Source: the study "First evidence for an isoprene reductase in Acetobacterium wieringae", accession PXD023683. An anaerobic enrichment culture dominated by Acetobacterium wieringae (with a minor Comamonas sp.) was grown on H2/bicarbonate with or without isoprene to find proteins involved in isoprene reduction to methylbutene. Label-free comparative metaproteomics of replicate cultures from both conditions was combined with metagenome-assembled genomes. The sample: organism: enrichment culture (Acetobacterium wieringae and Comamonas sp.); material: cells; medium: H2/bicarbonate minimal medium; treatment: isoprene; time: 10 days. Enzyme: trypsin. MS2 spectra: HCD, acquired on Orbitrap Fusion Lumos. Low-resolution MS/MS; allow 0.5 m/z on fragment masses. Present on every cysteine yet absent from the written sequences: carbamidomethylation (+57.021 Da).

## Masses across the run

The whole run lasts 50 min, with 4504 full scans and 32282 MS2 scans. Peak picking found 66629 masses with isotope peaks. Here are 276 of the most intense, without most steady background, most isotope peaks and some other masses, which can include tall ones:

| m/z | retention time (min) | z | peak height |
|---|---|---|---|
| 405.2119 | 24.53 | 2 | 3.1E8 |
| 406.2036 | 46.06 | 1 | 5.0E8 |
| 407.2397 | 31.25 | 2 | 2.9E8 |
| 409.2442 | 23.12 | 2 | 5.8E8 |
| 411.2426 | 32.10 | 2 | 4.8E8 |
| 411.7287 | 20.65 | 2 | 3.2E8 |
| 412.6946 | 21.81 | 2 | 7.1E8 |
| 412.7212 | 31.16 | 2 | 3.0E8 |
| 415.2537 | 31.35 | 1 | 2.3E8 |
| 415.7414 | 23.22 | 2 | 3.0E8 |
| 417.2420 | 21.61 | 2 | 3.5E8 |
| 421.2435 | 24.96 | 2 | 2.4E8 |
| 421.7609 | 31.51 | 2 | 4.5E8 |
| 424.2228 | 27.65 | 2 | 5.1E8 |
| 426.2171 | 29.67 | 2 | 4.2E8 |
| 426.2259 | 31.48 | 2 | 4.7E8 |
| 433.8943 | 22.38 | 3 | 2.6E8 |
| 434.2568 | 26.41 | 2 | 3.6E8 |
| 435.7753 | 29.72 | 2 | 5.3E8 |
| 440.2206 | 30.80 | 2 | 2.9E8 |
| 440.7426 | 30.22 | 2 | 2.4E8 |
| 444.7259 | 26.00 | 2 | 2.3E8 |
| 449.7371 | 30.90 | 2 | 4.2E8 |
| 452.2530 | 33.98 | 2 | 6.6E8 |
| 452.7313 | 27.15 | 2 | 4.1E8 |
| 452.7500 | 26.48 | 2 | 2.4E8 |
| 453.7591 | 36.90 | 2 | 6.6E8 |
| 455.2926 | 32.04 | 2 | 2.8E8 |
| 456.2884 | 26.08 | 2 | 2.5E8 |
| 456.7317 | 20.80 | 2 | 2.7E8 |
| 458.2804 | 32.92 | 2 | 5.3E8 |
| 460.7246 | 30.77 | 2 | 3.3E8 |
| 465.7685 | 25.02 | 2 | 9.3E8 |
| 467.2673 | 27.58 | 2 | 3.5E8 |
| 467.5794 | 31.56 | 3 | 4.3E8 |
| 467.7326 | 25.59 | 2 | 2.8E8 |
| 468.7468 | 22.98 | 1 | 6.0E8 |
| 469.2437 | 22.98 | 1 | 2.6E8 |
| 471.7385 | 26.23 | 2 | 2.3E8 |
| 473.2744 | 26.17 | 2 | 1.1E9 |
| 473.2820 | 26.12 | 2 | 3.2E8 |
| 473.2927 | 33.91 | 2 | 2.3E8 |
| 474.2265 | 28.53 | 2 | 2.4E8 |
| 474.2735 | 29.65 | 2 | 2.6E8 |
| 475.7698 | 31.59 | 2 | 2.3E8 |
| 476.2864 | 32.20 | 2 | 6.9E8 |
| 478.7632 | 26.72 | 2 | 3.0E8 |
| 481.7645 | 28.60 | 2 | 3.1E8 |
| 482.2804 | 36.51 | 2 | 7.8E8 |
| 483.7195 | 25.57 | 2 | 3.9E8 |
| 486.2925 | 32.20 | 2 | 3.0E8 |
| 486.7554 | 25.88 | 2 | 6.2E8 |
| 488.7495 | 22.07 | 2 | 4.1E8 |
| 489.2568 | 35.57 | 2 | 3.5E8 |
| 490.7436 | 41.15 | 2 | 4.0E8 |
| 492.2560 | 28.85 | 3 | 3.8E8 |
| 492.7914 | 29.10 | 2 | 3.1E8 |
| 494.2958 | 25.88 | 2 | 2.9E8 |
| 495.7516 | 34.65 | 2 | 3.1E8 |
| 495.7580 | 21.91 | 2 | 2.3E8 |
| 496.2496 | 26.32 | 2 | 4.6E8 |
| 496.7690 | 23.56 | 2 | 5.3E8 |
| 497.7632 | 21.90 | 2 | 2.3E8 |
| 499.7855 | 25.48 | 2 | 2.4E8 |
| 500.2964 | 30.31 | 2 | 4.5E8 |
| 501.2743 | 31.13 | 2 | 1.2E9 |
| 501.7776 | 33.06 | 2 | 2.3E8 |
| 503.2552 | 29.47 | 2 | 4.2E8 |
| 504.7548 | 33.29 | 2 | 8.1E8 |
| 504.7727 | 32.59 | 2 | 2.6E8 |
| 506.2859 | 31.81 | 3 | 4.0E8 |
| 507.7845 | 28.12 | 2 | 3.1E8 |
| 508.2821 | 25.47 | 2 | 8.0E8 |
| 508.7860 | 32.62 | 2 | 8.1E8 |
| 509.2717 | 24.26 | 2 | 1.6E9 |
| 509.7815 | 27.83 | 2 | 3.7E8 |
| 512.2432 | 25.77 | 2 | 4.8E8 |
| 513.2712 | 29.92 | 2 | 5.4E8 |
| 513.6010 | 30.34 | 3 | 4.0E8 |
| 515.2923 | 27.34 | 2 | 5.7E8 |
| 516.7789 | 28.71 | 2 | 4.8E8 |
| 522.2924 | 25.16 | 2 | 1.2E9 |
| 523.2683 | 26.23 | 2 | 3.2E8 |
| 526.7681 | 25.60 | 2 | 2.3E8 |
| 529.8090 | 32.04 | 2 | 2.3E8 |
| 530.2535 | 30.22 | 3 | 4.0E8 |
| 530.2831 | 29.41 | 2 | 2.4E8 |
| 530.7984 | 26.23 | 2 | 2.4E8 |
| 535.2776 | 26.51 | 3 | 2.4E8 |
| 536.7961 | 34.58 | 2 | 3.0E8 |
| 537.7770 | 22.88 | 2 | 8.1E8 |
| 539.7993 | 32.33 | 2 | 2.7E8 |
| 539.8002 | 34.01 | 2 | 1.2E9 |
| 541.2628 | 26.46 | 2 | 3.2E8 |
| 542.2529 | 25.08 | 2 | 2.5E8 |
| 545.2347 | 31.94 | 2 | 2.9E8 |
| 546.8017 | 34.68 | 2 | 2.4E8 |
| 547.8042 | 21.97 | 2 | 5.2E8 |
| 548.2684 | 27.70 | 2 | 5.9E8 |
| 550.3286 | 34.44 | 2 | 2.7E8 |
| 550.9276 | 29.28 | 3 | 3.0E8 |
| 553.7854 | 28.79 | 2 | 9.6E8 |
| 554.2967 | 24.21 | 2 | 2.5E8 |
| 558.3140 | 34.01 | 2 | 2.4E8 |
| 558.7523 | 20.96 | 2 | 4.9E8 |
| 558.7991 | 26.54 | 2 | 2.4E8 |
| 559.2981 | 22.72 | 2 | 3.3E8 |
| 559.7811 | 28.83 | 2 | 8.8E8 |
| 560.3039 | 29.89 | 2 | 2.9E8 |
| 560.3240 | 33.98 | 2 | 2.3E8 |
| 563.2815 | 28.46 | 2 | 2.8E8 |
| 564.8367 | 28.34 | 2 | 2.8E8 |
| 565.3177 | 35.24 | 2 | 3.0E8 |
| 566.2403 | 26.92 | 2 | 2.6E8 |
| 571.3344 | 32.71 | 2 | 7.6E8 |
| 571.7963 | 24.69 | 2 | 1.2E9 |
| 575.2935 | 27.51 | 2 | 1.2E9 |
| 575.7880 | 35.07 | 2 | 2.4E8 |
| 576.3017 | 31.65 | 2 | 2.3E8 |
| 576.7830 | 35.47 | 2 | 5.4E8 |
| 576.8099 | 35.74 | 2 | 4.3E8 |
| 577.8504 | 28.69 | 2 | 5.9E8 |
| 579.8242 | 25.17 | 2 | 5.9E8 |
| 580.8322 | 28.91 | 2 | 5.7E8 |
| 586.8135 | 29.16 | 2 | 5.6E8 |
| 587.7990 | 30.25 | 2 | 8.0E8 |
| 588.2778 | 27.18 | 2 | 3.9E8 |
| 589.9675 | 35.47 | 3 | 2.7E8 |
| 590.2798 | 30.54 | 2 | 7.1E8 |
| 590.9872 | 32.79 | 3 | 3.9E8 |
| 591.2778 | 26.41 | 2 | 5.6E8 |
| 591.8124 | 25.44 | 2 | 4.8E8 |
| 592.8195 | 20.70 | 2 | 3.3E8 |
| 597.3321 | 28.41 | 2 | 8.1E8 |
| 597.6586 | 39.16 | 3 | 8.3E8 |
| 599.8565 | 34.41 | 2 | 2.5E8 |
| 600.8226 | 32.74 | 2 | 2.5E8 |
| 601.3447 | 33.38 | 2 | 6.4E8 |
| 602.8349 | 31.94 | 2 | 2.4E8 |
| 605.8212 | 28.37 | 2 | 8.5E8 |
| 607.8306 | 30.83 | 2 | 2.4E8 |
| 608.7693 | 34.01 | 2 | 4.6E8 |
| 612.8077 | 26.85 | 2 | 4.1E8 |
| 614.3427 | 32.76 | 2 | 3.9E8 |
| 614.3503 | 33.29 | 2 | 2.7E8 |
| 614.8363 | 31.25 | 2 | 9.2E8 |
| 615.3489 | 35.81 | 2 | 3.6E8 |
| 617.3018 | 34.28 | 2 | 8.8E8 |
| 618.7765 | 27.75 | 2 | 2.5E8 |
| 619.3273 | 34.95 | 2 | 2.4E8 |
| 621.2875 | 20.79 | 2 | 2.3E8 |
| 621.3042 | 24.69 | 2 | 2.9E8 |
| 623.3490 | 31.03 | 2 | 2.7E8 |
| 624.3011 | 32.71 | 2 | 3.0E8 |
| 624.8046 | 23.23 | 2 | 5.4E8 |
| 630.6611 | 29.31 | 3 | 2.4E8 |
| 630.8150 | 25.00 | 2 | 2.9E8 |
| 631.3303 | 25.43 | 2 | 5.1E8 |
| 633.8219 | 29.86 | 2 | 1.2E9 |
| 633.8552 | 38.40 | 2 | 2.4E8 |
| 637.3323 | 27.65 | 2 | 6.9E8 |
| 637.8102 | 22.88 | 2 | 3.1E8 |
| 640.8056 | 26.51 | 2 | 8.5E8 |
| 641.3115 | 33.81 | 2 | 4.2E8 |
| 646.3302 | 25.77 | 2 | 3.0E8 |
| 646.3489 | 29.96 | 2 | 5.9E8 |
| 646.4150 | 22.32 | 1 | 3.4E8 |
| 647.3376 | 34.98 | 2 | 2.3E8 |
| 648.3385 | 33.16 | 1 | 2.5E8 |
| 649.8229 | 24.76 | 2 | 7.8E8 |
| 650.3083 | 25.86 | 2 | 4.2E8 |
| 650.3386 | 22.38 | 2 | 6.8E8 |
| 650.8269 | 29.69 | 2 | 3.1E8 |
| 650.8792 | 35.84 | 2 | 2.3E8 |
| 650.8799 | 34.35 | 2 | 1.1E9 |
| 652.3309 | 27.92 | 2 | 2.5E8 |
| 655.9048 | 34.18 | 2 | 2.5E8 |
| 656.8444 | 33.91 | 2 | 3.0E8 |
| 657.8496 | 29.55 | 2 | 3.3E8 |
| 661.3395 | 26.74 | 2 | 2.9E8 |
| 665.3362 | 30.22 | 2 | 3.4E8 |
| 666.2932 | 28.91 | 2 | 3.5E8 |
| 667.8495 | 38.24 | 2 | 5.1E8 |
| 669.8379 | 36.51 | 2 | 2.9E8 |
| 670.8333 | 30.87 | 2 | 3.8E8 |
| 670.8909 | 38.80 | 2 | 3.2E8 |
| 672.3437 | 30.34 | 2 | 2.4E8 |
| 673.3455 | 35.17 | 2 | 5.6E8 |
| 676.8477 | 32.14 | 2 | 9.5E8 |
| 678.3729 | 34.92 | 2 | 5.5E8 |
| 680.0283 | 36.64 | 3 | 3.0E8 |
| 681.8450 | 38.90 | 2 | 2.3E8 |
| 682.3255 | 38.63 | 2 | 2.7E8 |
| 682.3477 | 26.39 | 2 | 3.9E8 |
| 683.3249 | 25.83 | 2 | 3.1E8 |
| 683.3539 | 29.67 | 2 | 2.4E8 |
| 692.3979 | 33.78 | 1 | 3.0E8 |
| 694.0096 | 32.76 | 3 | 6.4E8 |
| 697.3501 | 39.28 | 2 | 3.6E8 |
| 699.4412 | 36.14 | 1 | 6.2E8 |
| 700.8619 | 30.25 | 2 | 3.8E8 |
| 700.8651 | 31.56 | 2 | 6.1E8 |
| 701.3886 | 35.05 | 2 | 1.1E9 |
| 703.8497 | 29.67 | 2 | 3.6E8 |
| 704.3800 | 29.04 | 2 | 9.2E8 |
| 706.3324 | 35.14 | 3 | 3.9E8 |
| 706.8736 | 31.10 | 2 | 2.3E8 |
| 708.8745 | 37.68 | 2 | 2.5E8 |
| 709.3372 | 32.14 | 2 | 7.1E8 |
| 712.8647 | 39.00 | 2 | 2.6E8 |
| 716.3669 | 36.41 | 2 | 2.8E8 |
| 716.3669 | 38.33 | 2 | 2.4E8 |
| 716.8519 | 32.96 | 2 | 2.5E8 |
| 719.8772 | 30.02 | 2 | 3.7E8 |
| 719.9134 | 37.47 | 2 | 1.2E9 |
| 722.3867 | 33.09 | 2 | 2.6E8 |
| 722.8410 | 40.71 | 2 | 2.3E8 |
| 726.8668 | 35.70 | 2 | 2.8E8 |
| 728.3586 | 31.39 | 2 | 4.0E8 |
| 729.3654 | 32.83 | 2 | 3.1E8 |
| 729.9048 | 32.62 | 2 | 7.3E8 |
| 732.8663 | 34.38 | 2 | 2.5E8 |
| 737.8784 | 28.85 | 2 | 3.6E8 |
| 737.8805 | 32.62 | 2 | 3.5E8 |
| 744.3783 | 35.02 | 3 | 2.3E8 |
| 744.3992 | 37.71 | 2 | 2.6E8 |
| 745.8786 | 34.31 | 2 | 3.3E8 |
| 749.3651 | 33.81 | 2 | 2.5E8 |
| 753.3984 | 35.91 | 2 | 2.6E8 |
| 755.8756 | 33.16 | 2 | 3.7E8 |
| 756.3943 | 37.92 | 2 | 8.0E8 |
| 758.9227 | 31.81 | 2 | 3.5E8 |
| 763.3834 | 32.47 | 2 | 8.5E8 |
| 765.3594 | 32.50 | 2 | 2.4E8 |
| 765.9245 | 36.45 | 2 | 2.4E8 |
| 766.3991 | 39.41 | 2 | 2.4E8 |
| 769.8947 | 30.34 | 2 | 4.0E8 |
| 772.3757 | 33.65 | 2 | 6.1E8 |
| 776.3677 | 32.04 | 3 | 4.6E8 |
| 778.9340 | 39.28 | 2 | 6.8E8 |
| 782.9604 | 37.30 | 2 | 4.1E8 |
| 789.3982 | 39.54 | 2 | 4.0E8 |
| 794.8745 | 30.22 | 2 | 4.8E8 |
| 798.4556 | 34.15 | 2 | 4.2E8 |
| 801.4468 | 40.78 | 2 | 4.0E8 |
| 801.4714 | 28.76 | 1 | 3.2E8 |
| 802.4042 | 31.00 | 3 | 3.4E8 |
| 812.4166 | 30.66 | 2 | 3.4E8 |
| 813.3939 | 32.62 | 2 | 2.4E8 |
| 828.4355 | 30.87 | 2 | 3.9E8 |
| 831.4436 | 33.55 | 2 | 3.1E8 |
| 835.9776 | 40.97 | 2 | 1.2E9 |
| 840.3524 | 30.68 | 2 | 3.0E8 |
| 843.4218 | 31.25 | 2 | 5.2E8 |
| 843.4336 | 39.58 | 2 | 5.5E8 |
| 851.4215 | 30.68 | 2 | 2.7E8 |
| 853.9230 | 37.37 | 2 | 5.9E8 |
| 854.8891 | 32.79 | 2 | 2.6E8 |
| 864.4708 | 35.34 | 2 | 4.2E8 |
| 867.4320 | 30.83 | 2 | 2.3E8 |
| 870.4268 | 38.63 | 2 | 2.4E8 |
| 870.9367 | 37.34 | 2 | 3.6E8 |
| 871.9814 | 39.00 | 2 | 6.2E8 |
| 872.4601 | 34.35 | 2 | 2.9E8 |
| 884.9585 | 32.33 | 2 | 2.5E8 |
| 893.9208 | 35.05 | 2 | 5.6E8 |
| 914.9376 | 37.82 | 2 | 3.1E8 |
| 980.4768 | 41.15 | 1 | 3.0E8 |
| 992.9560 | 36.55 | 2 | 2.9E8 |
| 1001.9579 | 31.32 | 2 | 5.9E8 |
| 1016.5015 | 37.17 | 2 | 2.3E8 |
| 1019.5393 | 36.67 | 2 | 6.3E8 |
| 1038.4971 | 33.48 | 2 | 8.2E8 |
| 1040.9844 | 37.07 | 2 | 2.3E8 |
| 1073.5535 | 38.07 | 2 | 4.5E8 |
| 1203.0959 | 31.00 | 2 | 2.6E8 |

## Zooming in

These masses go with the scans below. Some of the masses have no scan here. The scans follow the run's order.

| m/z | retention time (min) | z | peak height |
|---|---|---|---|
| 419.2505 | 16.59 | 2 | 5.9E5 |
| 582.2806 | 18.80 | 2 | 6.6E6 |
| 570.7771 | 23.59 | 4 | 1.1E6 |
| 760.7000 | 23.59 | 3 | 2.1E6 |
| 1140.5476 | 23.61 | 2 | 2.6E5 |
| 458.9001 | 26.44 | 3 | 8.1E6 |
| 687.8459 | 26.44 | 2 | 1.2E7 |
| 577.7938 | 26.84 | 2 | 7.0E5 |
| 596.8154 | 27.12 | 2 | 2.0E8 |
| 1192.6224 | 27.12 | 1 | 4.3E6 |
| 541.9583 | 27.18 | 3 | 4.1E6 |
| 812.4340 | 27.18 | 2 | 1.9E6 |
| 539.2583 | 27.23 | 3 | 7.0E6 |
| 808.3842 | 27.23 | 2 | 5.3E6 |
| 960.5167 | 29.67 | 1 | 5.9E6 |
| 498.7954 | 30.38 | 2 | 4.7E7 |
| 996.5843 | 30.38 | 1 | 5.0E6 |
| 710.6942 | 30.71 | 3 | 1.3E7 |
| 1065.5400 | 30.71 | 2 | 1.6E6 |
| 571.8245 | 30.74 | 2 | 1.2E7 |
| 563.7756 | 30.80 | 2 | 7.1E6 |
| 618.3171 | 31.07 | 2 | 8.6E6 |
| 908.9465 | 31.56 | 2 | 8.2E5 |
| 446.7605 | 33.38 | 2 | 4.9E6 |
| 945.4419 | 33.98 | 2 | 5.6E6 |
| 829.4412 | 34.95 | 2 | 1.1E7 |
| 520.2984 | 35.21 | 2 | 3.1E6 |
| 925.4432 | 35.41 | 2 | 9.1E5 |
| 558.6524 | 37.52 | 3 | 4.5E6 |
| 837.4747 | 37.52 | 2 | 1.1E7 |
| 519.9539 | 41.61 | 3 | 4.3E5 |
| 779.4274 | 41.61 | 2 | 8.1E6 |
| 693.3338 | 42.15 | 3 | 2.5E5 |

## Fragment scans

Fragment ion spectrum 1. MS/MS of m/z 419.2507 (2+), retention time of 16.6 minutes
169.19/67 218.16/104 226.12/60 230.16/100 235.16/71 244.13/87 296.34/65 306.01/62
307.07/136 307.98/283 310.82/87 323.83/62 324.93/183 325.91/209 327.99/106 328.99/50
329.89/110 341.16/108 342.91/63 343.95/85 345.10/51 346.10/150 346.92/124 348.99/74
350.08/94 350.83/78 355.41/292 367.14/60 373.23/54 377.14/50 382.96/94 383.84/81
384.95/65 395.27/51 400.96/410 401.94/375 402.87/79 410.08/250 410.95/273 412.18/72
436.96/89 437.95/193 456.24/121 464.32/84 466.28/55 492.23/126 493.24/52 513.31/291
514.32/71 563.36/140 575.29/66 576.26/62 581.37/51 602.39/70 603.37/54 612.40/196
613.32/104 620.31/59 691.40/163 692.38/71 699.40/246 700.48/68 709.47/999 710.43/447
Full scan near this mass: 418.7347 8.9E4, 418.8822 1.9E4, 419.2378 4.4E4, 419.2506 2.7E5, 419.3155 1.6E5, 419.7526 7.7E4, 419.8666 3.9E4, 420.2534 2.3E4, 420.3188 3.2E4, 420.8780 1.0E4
Best hit: KPVTGHAK (99%)
Explained peaks: 218.16 [y2]; 226.12 [b2]; 355.41 [y7^2 or y3]; 395.27 [y4-17]; 466.28 [b5-17]; 513.31 [y5]; 514.32 [y5 isotope]; 602.39 [b6-18]; 612.40 [y6]; 613.32 [y6 isotope]; 620.31 [b6]; 691.40 [b7]; 709.47 [y7]; 710.43 [y7 isotope]

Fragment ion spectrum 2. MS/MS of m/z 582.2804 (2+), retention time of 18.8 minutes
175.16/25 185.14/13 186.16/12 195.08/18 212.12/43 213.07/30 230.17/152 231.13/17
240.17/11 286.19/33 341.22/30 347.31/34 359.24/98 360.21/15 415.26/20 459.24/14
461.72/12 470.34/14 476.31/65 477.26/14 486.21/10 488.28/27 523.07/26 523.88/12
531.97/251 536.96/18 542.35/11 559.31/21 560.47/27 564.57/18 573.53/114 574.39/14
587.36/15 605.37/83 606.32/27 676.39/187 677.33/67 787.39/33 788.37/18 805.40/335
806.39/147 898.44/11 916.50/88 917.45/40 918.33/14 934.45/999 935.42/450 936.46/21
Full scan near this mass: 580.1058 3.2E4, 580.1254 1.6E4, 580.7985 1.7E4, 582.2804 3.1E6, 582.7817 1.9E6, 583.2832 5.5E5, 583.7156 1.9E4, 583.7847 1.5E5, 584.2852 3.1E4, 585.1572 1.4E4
Best hit: TKEEAEETAR (99%)
Explained peaks: 175.16 [y1]; 212.12 [b2-18]; 230.17 [b2]; 341.22 [b3-18]; 347.31 [y3]; 359.24 [b3]; 360.21 [b3 isotope]; 476.31 [y4]; 477.26 [y4 isotope]; 488.28 [b4]; 531.97 [y9^2]; 559.31 [b5]; 573.53 [parent-18^2]; 605.37 [y5]; 606.32 [y5 isotope]; 676.39 [y6]; 677.33 [y6 isotope]; 787.39 [y7-18]; 805.40 [y7]; 806.39 [y7 isotope]; 916.50 [y8-18]; 934.45 [y8]; 935.42 [y8 isotope]

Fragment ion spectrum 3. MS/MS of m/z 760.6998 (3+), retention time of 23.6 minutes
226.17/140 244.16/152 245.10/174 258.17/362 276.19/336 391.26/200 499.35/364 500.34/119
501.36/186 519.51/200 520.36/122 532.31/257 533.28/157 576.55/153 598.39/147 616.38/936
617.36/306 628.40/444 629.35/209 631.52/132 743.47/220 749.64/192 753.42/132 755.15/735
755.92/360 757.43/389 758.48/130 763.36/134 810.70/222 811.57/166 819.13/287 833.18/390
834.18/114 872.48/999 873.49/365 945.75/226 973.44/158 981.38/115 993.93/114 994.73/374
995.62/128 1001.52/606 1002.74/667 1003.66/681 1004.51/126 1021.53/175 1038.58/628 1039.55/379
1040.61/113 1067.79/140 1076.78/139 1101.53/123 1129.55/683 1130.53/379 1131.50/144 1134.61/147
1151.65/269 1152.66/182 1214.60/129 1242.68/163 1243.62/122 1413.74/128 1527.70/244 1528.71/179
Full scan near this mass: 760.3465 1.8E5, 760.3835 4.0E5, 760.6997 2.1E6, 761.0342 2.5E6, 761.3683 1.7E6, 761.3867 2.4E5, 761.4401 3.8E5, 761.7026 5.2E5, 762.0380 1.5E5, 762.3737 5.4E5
Best hit: RGTALEEDEQLGNNHPKDEK (99%)
Explained peaks: 258.17 [y2-18]; 276.19 [y2]; 391.26 [y3]; 499.35 [b5]; 500.34 [b5 isotope]; 501.36 [y4-18 or b9^2]; 576.55 [y10^2]; 598.39 [y5-18]; 616.38 [y5]; 617.36 [y5 isotope]; 628.40 [b6]; 629.35 [b6 isotope]; 631.52 [y11-18^2]; 753.42 [y6]; 757.43 [b7]; 758.48 [b7 isotope]; 833.18 [b15^2]; 872.48 [b8]; 873.49 [b8 isotope]; 945.75 [b17^2]; 981.38 [y8]; 1001.52 [b9]; 1002.74 [b18^2]; 1021.53 [y9-17]; 1038.58 [y9]; 1039.55 [y9 isotope]; 1067.79 [b19^2]; 1129.55 [b10]; 1130.53 [b10 isotope]; 1134.61 [y10-17]; 1151.65 [y10]; 1152.66 [y10 isotope]; 1242.68 [b11]; 1243.62 [b11 isotope]; 1413.74 [b13]; 1527.70 [b14]; 1528.71 [b14 isotope]

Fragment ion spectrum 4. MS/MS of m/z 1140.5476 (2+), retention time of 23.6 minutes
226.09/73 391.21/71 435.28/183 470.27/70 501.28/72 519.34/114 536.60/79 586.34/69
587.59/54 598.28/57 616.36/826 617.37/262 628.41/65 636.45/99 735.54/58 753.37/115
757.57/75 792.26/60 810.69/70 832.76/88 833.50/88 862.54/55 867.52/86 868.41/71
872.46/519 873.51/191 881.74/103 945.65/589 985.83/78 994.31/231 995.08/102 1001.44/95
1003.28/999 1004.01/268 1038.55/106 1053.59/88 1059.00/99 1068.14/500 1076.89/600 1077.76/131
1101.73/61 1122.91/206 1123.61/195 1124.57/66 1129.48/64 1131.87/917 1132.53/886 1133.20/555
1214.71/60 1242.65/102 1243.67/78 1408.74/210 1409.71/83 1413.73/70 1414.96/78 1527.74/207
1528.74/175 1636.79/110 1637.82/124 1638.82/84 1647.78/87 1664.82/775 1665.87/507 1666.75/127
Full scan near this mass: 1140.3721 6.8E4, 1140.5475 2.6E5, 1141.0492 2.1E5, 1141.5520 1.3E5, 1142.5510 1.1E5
The same neutral mass as scan 3, in a different charge state and at about the same time. The peaks in common include scan 3's b11, b13, b14, b17^2, y3, y5, y6 and y9.
Best hit: RGTALEEDEQLGNNHPKDEK (99%)
Explained peaks: 391.21 [y3]; 501.28 [y4-18]; 519.34 [y4]; 598.28 [y5-18]; 616.36 [y5]; 617.37 [y5 isotope]; 628.41 [b6]; 735.54 [y6-18]; 753.37 [y6]; 757.57 [b7]; 867.52 [y7]; 872.46 [b8]; 873.51 [b8 isotope]; 881.74 [b16^2]; 945.65 [b17^2]; 1001.44 [b9]; 1003.28 [b18^2]; 1038.55 [y9]; 1053.59 [y19-18^2]; 1129.48 [b10]; 1131.87 [parent-18^2]; 1214.71 [a11]; 1242.65 [b11]; 1243.67 [b11 isotope]; 1408.74 [y12]; 1409.71 [y12 isotope]; 1413.73 [b13]; 1527.74 [b14]; 1528.74 [b14 isotope]; 1636.79 [a15]; 1647.78 [b15-17]; 1664.82 [b15]; 1665.87 [b15 isotope]

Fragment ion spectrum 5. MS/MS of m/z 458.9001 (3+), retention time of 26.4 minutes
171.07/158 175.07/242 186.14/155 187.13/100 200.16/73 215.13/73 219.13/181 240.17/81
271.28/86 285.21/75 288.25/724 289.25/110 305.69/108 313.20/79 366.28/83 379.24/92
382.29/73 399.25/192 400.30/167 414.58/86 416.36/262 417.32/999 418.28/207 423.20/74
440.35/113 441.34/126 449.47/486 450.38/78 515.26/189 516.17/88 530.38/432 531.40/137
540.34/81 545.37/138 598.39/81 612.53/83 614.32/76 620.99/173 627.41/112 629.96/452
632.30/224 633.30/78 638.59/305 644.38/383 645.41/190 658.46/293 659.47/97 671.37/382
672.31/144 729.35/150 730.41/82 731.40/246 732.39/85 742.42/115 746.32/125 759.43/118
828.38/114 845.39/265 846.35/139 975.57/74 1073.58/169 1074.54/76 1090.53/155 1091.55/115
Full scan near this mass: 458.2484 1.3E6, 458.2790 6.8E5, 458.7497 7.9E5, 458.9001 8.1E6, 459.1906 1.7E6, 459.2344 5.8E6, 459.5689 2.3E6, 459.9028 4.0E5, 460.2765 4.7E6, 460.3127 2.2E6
Best hit: VGKDDTDNLEIR (99%)
Explained peaks: 175.07 [y1]; 285.21 [b3]; 288.25 [y2]; 366.28 [b7^2]; 382.29 [b4-18]; 399.25 [y3-18]; 417.32 [y3]; 418.28 [y3 isotope]; 423.20 [b8^2]; 515.26 [b5]; 516.17 [b5 isotope]; 530.38 [y4]; 531.40 [y4 isotope]; 627.41 [y5-17]; 638.59 [y11^2]; 644.38 [y5]; 645.41 [y5 isotope]; 731.40 [b7]; 732.39 [b7 isotope]; 742.42 [y6-17]; 759.43 [y6]; 845.39 [b8]; 846.35 [b8 isotope]; 975.57 [y8]; 1090.53 [y9]; 1091.55 [y9 isotope]

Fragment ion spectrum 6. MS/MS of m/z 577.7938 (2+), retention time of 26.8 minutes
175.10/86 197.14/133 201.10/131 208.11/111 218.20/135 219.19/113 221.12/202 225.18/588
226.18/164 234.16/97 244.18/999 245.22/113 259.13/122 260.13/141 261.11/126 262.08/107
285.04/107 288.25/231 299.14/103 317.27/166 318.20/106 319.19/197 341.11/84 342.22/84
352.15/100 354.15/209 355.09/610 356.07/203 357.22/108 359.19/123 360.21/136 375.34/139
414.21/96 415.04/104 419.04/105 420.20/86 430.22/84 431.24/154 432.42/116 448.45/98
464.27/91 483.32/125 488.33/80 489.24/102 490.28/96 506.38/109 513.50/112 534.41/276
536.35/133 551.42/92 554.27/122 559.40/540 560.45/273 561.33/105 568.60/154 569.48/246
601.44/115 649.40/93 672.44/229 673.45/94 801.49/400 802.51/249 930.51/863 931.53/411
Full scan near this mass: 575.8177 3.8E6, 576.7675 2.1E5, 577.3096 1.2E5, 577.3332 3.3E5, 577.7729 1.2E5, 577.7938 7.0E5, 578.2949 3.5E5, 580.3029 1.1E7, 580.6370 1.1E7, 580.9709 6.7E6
Best hit: SHEEAIAELR (98%)
Explained peaks: 175.10 [y1]; 197.14 [a2]; 225.18 [b2]; 288.25 [y2]; 354.15 [b3]; 483.32 [b4]; 488.33 [y4]; 534.41 [y9^2]; 554.27 [b5]; 601.44 [y5]; 649.40 [b6-18]; 672.44 [y6]; 673.45 [y6 isotope]; 801.49 [y7]; 802.51 [y7 isotope]; 930.51 [y8]; 931.53 [y8 isotope]

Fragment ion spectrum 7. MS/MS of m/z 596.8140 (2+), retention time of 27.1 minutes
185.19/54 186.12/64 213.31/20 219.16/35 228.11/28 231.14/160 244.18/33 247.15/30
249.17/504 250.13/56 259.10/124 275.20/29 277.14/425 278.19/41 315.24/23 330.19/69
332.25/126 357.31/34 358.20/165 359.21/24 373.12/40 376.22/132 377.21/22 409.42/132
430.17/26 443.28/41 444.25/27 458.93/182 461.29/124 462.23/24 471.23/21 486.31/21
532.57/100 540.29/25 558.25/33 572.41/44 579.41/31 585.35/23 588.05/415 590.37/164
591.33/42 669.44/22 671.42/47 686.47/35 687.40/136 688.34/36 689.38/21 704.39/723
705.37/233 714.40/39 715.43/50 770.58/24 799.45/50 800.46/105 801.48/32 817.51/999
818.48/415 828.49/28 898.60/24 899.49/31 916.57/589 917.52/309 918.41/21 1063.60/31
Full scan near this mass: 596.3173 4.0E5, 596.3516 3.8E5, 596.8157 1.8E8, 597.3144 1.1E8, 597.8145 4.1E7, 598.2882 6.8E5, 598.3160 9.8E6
Best hit: EFVLNEEGKK (99%)
Explained peaks: 249.17 [a2]; 259.10 [b2-18]; 275.20 [y2]; 277.14 [b2]; 315.24 [y3-17]; 332.25 [y3]; 358.20 [b3-18]; 376.22 [b3]; 377.21 [b3 isotope]; 409.42 [y7^2]; 443.28 [y4-18]; 458.93 [y8^2]; 461.29 [y4]; 462.23 [y4 isotope]; 471.23 [b4-18]; 532.57 [y9^2]; 572.41 [y5-18]; 585.35 [b5-18]; 588.05 [parent-18^2]; 590.37 [y5]; 591.33 [y5 isotope]; 686.47 [y6-18]; 687.40 [y6-17]; 688.34 [y6-17 isotope]; 704.39 [y6]; 705.37 [y6 isotope]; 714.40 [b6-18]; 715.43 [b6-17]; 799.45 [y7-18]; 800.46 [y7-17]; 801.48 [y7-17 isotope]; 817.51 [y7]; 818.48 [y7 isotope]; 898.60 [y8-18]; 899.49 [y8-17]; 916.57 [y8]; 917.52 [y8 isotope]; 918.41 [b8]; 1063.60 [y9]

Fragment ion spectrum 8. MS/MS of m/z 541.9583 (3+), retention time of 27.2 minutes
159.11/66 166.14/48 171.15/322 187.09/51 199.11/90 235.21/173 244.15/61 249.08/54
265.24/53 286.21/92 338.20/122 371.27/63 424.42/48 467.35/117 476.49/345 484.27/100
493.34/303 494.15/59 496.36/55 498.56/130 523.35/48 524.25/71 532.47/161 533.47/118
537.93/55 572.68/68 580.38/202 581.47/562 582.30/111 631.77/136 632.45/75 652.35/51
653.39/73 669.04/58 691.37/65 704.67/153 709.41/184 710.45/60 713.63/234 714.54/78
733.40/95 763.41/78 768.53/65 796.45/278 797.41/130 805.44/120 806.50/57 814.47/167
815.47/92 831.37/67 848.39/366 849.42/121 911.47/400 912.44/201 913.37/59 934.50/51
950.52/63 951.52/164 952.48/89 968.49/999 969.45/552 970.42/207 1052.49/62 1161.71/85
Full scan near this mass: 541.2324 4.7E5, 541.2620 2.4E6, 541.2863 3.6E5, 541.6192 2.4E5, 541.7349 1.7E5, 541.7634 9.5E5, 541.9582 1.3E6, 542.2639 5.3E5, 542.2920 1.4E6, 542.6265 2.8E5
Best hit: VVYTPLHGSGNQPVR (99%)
Explained peaks: 171.15 [a2]; 199.11 [b2]; 371.27 [y3]; 467.35 [y9-18^2]; 476.49 [y9^2]; 581.47 [y11^2]; 631.77 [y12^2]; 652.35 [y6-18]; 653.39 [y6-17]; 713.63 [y13^2]; 796.45 [y8-18]; 797.41 [y8-18 isotope]; 814.47 [y8]; 815.47 [y8 isotope]; 934.50 [y9-17]; 951.52 [y9]; 952.48 [y9 isotope]; 1161.71 [y11]

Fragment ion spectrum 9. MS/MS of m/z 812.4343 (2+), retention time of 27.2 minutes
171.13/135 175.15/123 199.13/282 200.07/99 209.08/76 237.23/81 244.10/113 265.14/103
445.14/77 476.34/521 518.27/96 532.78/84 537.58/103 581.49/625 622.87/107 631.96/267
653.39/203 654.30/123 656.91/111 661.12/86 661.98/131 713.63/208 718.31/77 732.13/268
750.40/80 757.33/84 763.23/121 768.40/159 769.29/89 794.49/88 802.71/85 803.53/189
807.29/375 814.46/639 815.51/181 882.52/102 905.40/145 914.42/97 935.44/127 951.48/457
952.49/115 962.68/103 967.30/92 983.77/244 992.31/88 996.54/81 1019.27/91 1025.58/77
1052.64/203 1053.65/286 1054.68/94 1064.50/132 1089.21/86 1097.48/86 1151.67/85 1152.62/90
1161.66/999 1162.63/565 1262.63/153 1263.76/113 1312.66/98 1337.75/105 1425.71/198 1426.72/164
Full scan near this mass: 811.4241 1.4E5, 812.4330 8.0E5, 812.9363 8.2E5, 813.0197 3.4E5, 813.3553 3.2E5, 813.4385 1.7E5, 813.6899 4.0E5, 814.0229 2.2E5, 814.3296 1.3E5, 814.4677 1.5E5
Same neutral mass as scan 8, in a different charge state and at about the same time. The peaks in common include that scan's b2, y8, y9, y9^2, y11, y11^2, y12^2 and y13^2.
Best hit: VVYTPLHGSGNQPVR (99%)
Explained peaks: 171.13 [a2]; 175.15 [y1]; 199.13 [b2]; 445.14 [b4-18]; 476.34 [y9^2]; 532.78 [y10^2]; 581.49 [y11^2]; 631.96 [y12^2]; 653.39 [y6-17]; 713.63 [y13^2]; 757.33 [y7]; 803.53 [parent-18^2]; 814.46 [y8]; 815.51 [y8 isotope]; 951.48 [y9]; 952.49 [y9 isotope]; 1064.50 [y10]; 1161.66 [y11]; 1162.63 [y11 isotope]; 1262.63 [y12]; 1263.76 [y12 isotope]; 1425.71 [y13]; 1426.72 [y13 isotope]

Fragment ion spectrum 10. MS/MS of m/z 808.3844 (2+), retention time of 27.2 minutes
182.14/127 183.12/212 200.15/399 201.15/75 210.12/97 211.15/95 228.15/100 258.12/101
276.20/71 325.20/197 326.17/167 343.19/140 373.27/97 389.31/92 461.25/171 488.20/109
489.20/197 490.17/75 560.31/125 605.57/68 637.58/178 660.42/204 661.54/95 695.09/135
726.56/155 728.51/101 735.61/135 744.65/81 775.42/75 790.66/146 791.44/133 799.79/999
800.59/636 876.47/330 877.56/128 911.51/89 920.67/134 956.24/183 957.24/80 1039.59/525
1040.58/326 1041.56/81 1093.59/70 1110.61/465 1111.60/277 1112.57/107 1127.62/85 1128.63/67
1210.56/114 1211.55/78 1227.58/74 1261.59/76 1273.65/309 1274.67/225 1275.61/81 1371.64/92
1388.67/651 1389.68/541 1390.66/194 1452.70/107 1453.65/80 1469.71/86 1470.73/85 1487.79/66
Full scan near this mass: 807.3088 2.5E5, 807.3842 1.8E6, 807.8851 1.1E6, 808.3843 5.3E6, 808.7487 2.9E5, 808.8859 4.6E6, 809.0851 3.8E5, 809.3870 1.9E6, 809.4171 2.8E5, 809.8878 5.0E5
Best hit: QVDYAYTDRDLEK (99%)
Explained peaks: 200.15 [a2]; 210.12 [b2-18]; 228.15 [b2]; 258.12 [y2-18]; 276.20 [y2]; 325.20 [b3-18]; 343.19 [b3]; 389.31 [y3]; 488.20 [b4-18]; 489.20 [b4-17]; 490.17 [b4-17 isotope]; 560.31 [b5-17]; 637.58 [y10^2]; 660.42 [y5]; 661.54 [y5 isotope]; 695.09 [y11^2]; 735.61 [b12^2 or y12-18^2]; 744.65 [y12^2]; 775.42 [y6]; 799.79 [parent-18^2]; 876.47 [y7]; 877.56 [y7 isotope]; 1039.59 [y8]; 1040.58 [y8 isotope]; 1093.59 [y9-17]; 1110.61 [y9]; 1111.60 [y9 isotope]; 1112.57 [b9]; 1210.56 [b10-17]; 1211.55 [b10-17 isotope]; 1227.58 [b10]; 1273.65 [y10]; 1274.67 [y10 isotope]; 1371.64 [y11-17]; 1388.67 [y11]; 1389.68 [y11 isotope]; 1452.70 [b12-17]; 1453.65 [b12-17 isotope]; 1469.71 [b12]; 1487.79 [y12]

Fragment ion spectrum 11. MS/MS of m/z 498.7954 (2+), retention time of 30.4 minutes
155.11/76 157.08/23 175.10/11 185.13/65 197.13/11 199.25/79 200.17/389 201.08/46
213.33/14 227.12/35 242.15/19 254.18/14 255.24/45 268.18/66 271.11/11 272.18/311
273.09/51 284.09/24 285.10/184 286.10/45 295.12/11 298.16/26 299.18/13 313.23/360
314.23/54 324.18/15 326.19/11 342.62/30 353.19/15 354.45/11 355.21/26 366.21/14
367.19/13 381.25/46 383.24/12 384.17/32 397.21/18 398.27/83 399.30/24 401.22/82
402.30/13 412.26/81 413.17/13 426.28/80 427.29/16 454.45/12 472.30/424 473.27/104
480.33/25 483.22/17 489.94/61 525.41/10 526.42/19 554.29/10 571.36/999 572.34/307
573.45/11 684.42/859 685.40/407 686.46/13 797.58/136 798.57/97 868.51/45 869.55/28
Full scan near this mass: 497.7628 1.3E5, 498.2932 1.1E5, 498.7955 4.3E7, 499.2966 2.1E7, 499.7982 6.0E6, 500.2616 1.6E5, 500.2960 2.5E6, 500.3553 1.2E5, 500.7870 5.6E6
Best hit: GAALIVAEPR (99%)
Explained peaks: 157.08 [y1-18]; 200.17 [b3]; 255.24 [y2-17]; 272.18 [y2]; 285.10 [a4]; 313.23 [b4]; 384.17 [y3-17]; 398.27 [a5]; 401.22 [y3]; 402.30 [y3 isotope]; 426.28 [b5]; 427.29 [b5 isotope]; 472.30 [y4]; 473.27 [y4 isotope]; 489.94 [parent-18^2]; 571.36 [y5]; 572.34 [y5 isotope]; 684.42 [y6]; 685.40 [y6 isotope]; 797.58 [y7]; 868.51 [y8]; 869.55 [y8 isotope]

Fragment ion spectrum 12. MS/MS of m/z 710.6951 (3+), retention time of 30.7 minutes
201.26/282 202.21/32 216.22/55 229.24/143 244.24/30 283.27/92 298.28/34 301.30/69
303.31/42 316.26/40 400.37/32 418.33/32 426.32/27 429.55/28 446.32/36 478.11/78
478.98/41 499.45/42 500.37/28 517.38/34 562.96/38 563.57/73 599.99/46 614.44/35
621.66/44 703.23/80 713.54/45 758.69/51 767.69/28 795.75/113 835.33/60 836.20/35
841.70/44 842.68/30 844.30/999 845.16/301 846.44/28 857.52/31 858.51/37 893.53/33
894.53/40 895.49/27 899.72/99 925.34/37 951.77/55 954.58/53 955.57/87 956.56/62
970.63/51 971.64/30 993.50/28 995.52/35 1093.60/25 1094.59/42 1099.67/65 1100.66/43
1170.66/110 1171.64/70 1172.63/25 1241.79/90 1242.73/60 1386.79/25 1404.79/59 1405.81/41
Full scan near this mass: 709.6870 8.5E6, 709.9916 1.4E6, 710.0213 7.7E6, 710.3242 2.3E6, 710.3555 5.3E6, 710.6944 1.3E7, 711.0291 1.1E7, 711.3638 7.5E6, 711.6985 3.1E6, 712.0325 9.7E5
Best hit: DLSQPGQYAAEEKVDVVGPK (99%)
Explained peaks: 229.24 [b2]; 244.24 [y2]; 283.27 [y3-18]; 298.28 [b3-18]; 301.30 [y3]; 316.26 [b3]; 400.37 [y4]; 426.32 [b4-18]; 499.45 [y5]; 614.44 [y6]; 713.54 [y7]; 795.75 [y15^2]; 841.70 [y8]; 842.68 [y8 isotope]; 844.30 [y16^2]; 951.77 [y18^2]; 970.63 [y9]; 971.64 [y9 isotope]; 1099.67 [y10]; 1100.66 [y10 isotope]; 1170.66 [y11]; 1171.64 [y11 isotope]; 1241.79 [y12]; 1242.73 [y12 isotope]; 1386.79 [y13-18]; 1404.79 [y13]; 1405.81 [y13 isotope]

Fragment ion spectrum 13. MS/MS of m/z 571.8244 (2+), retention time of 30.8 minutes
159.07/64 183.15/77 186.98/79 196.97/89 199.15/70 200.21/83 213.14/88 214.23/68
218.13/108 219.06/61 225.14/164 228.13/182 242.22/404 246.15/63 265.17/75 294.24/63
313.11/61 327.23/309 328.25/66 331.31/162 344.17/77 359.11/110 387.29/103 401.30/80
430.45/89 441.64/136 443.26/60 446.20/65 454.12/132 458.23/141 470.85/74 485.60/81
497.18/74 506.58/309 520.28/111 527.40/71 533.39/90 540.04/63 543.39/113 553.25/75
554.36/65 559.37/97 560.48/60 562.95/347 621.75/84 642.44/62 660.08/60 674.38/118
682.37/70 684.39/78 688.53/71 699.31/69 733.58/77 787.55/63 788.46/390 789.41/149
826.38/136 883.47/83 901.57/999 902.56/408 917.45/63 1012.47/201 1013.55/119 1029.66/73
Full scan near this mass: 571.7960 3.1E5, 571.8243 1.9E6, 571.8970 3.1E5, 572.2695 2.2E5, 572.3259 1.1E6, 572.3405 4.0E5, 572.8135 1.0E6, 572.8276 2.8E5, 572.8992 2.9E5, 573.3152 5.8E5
Best hit: IQLNDEVIAK (99%)
Explained peaks: 200.21 [y2-18]; 218.13 [y2]; 225.14 [b2-17]; 242.22 [b2]; 327.23 [a3]; 331.31 [y3]; 430.45 [y4]; 559.37 [y5]; 562.95 [parent-18^2]; 674.38 [y6]; 788.46 [y7]; 789.41 [y7 isotope]; 883.47 [y8-18]; 901.57 [y8]; 902.56 [y8 isotope]; 1029.66 [y9]

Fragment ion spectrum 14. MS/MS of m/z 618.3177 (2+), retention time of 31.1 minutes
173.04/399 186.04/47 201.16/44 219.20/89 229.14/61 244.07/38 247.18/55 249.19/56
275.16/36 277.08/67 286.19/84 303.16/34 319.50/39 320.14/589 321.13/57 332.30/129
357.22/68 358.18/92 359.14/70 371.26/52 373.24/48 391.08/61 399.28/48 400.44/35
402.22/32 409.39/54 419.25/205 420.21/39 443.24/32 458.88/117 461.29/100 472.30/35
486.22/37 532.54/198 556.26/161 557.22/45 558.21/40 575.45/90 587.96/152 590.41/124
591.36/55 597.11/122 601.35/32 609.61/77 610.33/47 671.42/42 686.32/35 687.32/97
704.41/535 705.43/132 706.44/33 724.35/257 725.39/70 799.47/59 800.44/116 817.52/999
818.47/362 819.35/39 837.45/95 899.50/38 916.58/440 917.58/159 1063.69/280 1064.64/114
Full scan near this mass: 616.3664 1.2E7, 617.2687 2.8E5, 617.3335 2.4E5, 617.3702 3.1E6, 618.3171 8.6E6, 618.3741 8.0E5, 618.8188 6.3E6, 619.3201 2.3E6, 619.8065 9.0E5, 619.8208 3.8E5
Compared with scan 7, this peptide measures about 43.01 Da heavier. The peaks in common include that scan's y5, y6, y7, y7^2, y8, y8^2, y9 and y9^2. Shifted by that mass: scan 7's b2 to 320.14, b3 to 419.25.
Best hit: (+43.01)-EFVLNEEGKK (90%)
Explained peaks: 173.04 [b1]; 275.16 [y2]; 303.16 [b2-17]; 320.14 [b2]; 332.30 [y3]; 409.39 [y7^2]; 419.25 [b3]; 420.21 [b3 isotope]; 443.24 [y4-18]; 458.88 [y8^2]; 461.29 [y4]; 532.54 [y9^2]; 590.41 [y5]; 591.36 [y5 isotope]; 686.32 [y6-18]; 687.32 [y6-17]; 704.41 [y6]; 705.43 [y6 isotope]; 799.47 [y7-18]; 800.44 [y7-17]; 817.52 [y7]; 818.47 [y7 isotope]; 899.50 [y8-17]; 916.58 [y8]; 917.58 [y8 isotope]; 1063.69 [y9]; 1064.64 [y9 isotope]

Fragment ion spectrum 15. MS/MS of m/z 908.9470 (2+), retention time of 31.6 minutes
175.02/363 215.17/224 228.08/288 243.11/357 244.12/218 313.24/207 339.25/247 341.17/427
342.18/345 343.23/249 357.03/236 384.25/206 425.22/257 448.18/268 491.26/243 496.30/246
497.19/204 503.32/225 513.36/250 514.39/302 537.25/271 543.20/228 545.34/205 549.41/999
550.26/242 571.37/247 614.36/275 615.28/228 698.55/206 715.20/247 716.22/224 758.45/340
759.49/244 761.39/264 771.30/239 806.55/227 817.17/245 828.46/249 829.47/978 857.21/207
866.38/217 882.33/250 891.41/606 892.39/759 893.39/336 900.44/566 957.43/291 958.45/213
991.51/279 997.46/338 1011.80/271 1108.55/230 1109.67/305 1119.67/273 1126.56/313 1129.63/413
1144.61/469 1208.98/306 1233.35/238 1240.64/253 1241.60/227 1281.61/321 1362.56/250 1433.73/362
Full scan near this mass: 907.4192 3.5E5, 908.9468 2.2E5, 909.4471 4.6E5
Best hit: ALQAANEQDDFTPLQR (99%)
Explained peaks: 175.02 [y1]; 313.24 [b3]; 384.25 [b4]; 496.30 [y4-17 or y8^2]; 513.36 [y4]; 614.36 [y5]; 761.39 [y6]; 817.17 [y14^2]; 900.44 [parent-18^2]; 991.51 [y8]; 1119.67 [y9]; 1362.56 [y11]; 1433.73 [y12]

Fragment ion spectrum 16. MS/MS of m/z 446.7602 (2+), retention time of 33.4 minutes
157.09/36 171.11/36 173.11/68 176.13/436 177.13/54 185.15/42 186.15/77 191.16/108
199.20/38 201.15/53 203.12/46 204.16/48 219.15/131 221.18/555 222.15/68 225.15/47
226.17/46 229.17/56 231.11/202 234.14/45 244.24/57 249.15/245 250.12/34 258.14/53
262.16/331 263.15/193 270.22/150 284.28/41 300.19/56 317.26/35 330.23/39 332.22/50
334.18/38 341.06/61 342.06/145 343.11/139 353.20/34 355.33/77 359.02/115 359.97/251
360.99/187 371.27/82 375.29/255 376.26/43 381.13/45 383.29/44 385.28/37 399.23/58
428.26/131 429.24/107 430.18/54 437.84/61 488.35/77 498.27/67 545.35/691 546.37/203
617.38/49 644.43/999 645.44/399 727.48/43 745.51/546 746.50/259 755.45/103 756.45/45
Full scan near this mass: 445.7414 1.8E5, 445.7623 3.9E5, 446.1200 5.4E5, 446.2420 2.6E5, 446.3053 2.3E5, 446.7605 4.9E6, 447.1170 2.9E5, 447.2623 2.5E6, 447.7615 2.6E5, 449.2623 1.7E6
Best hit: FTVGLIDK (99%)
Explained peaks: 221.18 [a2]; 231.11 [b2-18]; 244.24 [y2-18]; 249.15 [b2]; 262.16 [y2]; 330.23 [b3-18]; 375.29 [y3]; 376.26 [y3 isotope]; 488.35 [y4]; 545.35 [y5]; 546.37 [y5 isotope]; 644.43 [y6]; 645.44 [y6 isotope]; 727.48 [y7-18]; 745.51 [y7]

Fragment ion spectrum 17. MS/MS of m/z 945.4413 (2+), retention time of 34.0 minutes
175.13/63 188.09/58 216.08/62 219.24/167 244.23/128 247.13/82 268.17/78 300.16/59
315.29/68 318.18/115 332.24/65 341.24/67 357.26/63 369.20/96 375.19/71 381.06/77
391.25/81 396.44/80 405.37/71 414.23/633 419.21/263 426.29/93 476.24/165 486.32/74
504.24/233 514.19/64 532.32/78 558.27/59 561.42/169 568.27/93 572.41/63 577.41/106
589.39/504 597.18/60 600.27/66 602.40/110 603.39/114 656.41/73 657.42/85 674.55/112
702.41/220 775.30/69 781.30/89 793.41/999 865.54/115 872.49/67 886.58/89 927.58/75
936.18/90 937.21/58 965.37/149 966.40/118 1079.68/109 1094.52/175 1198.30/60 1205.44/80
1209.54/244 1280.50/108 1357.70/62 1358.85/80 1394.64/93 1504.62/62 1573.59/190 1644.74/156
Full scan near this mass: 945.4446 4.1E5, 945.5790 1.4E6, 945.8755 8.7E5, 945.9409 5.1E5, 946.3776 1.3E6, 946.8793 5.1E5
Best hit: NTDTTYDLTYVVENNK (98%)
Explained peaks: 188.09 [a2]; 216.08 [b2]; 244.23 [y2-17]; 357.26 [y3-18]; 375.19 [y3]; 414.23 [b4-18]; 486.32 [y4-18]; 504.24 [y4]; 603.39 [y5]; 702.41 [y6]; 793.41 [b7-18]; 865.54 [y7]; 1079.68 [y9]; 1357.70 [y11]

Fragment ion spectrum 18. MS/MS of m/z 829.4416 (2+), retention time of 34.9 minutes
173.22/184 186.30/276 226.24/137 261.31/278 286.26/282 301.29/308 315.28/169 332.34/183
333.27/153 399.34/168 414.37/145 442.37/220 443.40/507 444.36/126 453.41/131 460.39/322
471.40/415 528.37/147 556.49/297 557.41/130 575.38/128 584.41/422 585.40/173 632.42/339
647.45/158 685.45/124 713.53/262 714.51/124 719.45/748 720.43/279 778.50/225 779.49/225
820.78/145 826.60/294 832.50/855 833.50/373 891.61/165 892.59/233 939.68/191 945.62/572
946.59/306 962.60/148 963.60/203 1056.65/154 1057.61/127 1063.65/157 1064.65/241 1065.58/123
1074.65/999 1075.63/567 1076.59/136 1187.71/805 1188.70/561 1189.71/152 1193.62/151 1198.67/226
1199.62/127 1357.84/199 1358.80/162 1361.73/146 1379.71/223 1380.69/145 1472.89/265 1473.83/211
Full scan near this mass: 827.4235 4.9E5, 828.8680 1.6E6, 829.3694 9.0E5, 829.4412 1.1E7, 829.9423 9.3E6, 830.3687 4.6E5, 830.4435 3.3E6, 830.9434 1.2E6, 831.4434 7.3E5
Best hit: GKDGLIEILSGDQANK (99%)
Explained peaks: 186.30 [b2]; 261.31 [y2]; 301.29 [b3]; 315.28 [y3-17]; 332.34 [y3]; 442.37 [y4-18]; 443.40 [a5]; 453.41 [b5-18]; 460.39 [y4]; 471.40 [b5]; 556.49 [a6]; 575.38 [y5]; 584.41 [b6]; 585.40 [b6 isotope]; 632.42 [y6]; 685.45 [a7]; 713.53 [b7]; 714.51 [b7 isotope]; 719.45 [y7]; 720.43 [y7 isotope]; 820.78 [parent-18^2]; 826.60 [b8]; 832.50 [y8]; 833.50 [y8 isotope]; 939.68 [b9]; 945.62 [y9]; 946.59 [y9 isotope]; 1056.65 [y10-18]; 1074.65 [y10]; 1075.63 [y10 isotope]; 1187.71 [y11]; 1188.70 [y11 isotope]; 1198.67 [b12]; 1199.62 [b12 isotope]; 1357.84 [y13]; 1358.80 [y13 isotope]; 1472.89 [y14]; 1473.83 [y14 isotope]

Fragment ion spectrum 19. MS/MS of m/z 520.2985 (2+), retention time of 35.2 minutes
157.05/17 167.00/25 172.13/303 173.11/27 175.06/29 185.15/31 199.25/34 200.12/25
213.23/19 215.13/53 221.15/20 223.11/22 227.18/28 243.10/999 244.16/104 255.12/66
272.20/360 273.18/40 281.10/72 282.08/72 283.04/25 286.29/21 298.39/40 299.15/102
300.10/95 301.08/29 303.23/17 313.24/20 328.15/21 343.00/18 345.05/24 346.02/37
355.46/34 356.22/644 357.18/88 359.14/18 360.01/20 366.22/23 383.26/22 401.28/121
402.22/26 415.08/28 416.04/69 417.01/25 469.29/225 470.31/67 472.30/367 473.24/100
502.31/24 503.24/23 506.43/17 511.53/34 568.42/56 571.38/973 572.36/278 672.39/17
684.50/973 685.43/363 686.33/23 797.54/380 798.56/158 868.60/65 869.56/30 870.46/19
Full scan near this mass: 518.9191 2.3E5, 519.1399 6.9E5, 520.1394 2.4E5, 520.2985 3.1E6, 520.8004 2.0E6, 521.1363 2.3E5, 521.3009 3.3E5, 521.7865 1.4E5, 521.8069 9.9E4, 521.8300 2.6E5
Compared with scan 11, this peptide measures about 43.01 Da heavier. The peaks in common include that scan's y2, y3, y4, y5, y6, y7 and y8. Moved by the same mass: that scan's b3 to 243.10, b4 to 356.22, b5 to 469.29.
Best hit: (+43.01)-GAALIVAEPR (90%)
Explained peaks: 172.13 [b2]; 175.06 [y1]; 215.13 [a3]; 243.10 [b3]; 255.12 [y2-17]; 272.20 [y2]; 286.29 [y5^2]; 328.15 [a4]; 356.22 [b4]; 357.18 [b4 isotope]; 383.26 [y3-18]; 401.28 [y3]; 402.22 [y3 isotope]; 469.29 [b5]; 472.30 [y4]; 473.24 [y4 isotope]; 568.42 [b6]; 571.38 [y5]; 572.36 [y5 isotope]; 684.50 [y6]; 685.43 [y6 isotope]; 797.54 [y7]; 798.56 [y7 isotope]; 868.60 [y8]; 869.56 [y8 isotope]

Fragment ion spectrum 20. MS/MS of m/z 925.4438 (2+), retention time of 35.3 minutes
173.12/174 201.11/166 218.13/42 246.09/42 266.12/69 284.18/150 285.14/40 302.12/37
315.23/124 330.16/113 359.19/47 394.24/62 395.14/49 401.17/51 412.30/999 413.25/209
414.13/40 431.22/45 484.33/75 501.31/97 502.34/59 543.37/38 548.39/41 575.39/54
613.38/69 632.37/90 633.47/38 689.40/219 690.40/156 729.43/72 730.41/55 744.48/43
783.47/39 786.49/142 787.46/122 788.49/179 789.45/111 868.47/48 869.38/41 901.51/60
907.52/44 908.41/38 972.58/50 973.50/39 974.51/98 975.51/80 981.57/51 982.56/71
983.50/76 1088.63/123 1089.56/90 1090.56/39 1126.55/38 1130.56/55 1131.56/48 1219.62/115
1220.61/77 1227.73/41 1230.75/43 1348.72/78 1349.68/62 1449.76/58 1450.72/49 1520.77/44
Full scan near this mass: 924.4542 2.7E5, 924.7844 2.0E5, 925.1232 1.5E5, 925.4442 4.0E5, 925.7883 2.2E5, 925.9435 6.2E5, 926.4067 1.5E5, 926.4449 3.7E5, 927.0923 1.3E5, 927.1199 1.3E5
Best hit: SLEATEMNWVGGYPPAK (99%)
Explained peaks: 173.12 [a2]; 201.11 [b2]; 218.13 [y2]; 302.12 [a3]; 315.23 [y3]; 330.16 [b3]; 394.24 [y4-18]; 401.17 [b4]; 412.30 [y4]; 413.25 [y4 isotope]; 484.33 [b5-18]; 575.39 [y5]; 613.38 [b6-18]; 632.37 [y6]; 633.47 [y6 isotope]; 689.40 [y7]; 744.48 [b7-18]; 788.49 [y8]; 789.45 [y8 isotope]; 974.51 [y9]; 1088.63 [y10]; 1089.56 [y10 isotope]; 1219.62 [y11]; 1220.61 [y11 isotope]; 1348.72 [y12]; 1349.68 [y12 isotope]; 1449.76 [y13]; 1450.72 [y13 isotope]; 1520.77 [y14]

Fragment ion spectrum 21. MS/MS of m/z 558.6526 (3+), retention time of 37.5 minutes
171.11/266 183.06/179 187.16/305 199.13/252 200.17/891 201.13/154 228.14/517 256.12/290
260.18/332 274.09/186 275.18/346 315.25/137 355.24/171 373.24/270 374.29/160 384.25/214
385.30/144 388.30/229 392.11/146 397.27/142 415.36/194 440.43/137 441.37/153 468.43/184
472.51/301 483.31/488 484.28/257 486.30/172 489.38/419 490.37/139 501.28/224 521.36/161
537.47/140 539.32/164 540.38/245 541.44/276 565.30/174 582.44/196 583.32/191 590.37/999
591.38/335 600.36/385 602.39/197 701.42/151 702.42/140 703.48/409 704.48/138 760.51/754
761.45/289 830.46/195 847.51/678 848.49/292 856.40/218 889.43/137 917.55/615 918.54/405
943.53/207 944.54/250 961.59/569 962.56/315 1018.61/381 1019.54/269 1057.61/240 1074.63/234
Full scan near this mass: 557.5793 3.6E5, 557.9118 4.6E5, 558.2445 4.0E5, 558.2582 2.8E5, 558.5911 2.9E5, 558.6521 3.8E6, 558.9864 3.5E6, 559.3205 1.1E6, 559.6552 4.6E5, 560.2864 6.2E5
Best hit: NLSSVVLNSGLTTIGAK (99%)
Explained peaks: 200.17 [a2 or y2-18]; 228.14 [b2]; 275.18 [y3]; 315.25 [b3]; 384.25 [b4-18]; 388.30 [y4]; 483.31 [b5-18]; 486.30 [b10^2]; 489.38 [y5]; 490.37 [y5 isotope]; 501.28 [b5]; 582.44 [b6-18]; 590.37 [y6]; 591.38 [y6 isotope]; 600.36 [b6]; 703.48 [y7]; 704.48 [y7 isotope]; 760.51 [y8]; 761.45 [y8 isotope]; 830.46 [y9-17]; 847.51 [y9]; 848.49 [y9 isotope]; 943.53 [y10-18 or a10]; 944.54 [y10-17]; 961.59 [y10]; 962.56 [y10 isotope]; 1057.61 [y11-17]; 1074.63 [y11]

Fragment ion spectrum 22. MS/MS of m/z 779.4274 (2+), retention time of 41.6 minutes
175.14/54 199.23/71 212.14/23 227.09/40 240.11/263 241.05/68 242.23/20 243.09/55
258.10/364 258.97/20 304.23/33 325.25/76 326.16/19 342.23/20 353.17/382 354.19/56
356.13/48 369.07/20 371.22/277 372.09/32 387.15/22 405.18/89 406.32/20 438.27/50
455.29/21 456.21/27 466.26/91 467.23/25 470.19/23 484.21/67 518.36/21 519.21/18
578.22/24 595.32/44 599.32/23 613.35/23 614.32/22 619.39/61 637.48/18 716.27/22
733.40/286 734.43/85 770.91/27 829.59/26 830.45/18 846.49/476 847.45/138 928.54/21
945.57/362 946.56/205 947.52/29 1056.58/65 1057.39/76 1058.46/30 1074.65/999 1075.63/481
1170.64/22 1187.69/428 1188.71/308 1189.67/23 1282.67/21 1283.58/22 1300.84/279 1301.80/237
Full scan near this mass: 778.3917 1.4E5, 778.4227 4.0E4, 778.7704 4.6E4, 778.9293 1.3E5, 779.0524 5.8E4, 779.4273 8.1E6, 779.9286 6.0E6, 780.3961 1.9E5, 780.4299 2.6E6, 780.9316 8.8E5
Best hit: EQLIEVLNTLTER (99%)
Explained peaks: 175.14 [y1]; 240.11 [b2-18]; 258.10 [b2]; 304.23 [y2]; 353.17 [b3-18]; 371.22 [b3]; 372.09 [b3 isotope]; 387.15 [y3-18]; 405.18 [y3]; 406.32 [y3 isotope]; 456.21 [a4]; 466.26 [b4-18]; 484.21 [b4]; 518.36 [y4]; 595.32 [b5-18]; 613.35 [b5]; 619.39 [y5]; 733.40 [y6]; 734.43 [y6 isotope]; 846.49 [y7]; 847.45 [y7 isotope]; 928.54 [y8-17]; 945.57 [y8]; 946.56 [y8 isotope]; 1056.58 [y9-18]; 1074.65 [y9]; 1075.63 [y9 isotope]; 1170.64 [y10-17]; 1187.69 [y10]; 1188.71 [y10 isotope]; 1282.67 [y11-18]; 1300.84 [y11]; 1301.80 [y11 isotope]

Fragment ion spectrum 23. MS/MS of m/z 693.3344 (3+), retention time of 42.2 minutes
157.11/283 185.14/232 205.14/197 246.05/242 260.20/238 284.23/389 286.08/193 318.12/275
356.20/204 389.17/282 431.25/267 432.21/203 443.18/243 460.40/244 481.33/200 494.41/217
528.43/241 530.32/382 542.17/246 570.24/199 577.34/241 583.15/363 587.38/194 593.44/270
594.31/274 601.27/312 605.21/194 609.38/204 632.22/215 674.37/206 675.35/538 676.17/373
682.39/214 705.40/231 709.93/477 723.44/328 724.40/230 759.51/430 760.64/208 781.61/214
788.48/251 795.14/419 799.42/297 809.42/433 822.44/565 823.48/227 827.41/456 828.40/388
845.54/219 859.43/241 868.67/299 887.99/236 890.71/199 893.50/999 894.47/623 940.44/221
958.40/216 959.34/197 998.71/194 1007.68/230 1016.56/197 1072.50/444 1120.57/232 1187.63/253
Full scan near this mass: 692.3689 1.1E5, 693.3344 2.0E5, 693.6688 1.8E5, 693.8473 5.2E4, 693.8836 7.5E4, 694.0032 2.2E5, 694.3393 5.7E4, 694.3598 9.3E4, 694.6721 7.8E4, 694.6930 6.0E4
Best hit: SPEEVDGLMNIAVEYFHK (99%)
Explained peaks: 157.11 [a2]; 185.14 [b2]; 284.23 [y2]; 286.08 [a3]; 431.25 [y3]; 443.18 [b4]; 542.17 [b5]; 577.34 [y4-17]; 593.44 [b11^2]; 594.31 [y4]; 632.22 [y16^3]; 705.40 [y5-18]; 723.44 [y5]; 799.42 [a8]; 809.42 [b8-18 or y14-18^2]; 822.44 [y6]; 823.48 [y6 isotope]; 827.41 [b8]; 893.50 [y7]; 894.47 [y7 isotope]; 940.44 [b9-18]; 958.40 [b9]; 1072.50 [b10]; 1120.57 [y9]

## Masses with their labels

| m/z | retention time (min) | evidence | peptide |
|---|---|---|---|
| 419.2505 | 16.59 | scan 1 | KPVTGHAK |
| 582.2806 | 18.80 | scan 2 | TKEEAEETAR |
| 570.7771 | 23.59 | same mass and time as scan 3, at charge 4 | RGTALEEDEQLGNNHPKDEK |
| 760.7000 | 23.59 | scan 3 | RGTALEEDEQLGNNHPKDEK |
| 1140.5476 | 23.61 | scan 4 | RGTALEEDEQLGNNHPKDEK |
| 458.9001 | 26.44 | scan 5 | VGKDDTDNLEIR |
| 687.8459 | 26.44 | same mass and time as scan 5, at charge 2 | VGKDDTDNLEIR |
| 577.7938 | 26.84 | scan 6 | SHEEAIAELR |
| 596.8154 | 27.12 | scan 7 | EFVLNEEGKK |
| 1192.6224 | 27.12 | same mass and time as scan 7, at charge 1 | EFVLNEEGKK |
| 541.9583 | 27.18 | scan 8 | VVYTPLHGSGNQPVR |
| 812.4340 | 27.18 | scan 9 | VVYTPLHGSGNQPVR |
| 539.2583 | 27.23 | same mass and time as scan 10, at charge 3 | QVDYAYTDRDLEK |
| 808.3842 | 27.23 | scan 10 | QVDYAYTDRDLEK |
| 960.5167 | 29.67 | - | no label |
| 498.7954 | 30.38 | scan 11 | GAALIVAEPR |
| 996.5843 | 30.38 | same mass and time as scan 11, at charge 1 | GAALIVAEPR |
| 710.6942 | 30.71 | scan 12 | DLSQPGQYAAEEKVDVVGPK |
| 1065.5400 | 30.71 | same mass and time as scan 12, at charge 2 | DLSQPGQYAAEEKVDVVGPK |
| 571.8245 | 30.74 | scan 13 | IQLNDEVIAK |
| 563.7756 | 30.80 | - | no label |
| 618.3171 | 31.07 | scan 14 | (+43.01)-EFVLNEEGKK |
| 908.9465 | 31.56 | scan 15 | ALQAANEQDDFTPLQR |
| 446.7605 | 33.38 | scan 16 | FTVGLIDK |
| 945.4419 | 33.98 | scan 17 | NTDTTYDLTYVVENNK |
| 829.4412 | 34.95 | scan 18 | GKDGLIEILSGDQANK |
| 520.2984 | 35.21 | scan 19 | (+43.01)-GAALIVAEPR |
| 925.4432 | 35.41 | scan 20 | SLEATEMNWVGGYPPAK |
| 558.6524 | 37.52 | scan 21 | NLSSVVLNSGLTTIGAK |
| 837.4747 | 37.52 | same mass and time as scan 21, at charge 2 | NLSSVVLNSGLTTIGAK |
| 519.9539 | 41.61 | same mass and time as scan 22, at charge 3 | EQLIEVLNTLTER |
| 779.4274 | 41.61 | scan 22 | EQLIEVLNTLTER |
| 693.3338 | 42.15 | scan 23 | SPEEVDGLMNIAVEYFHK |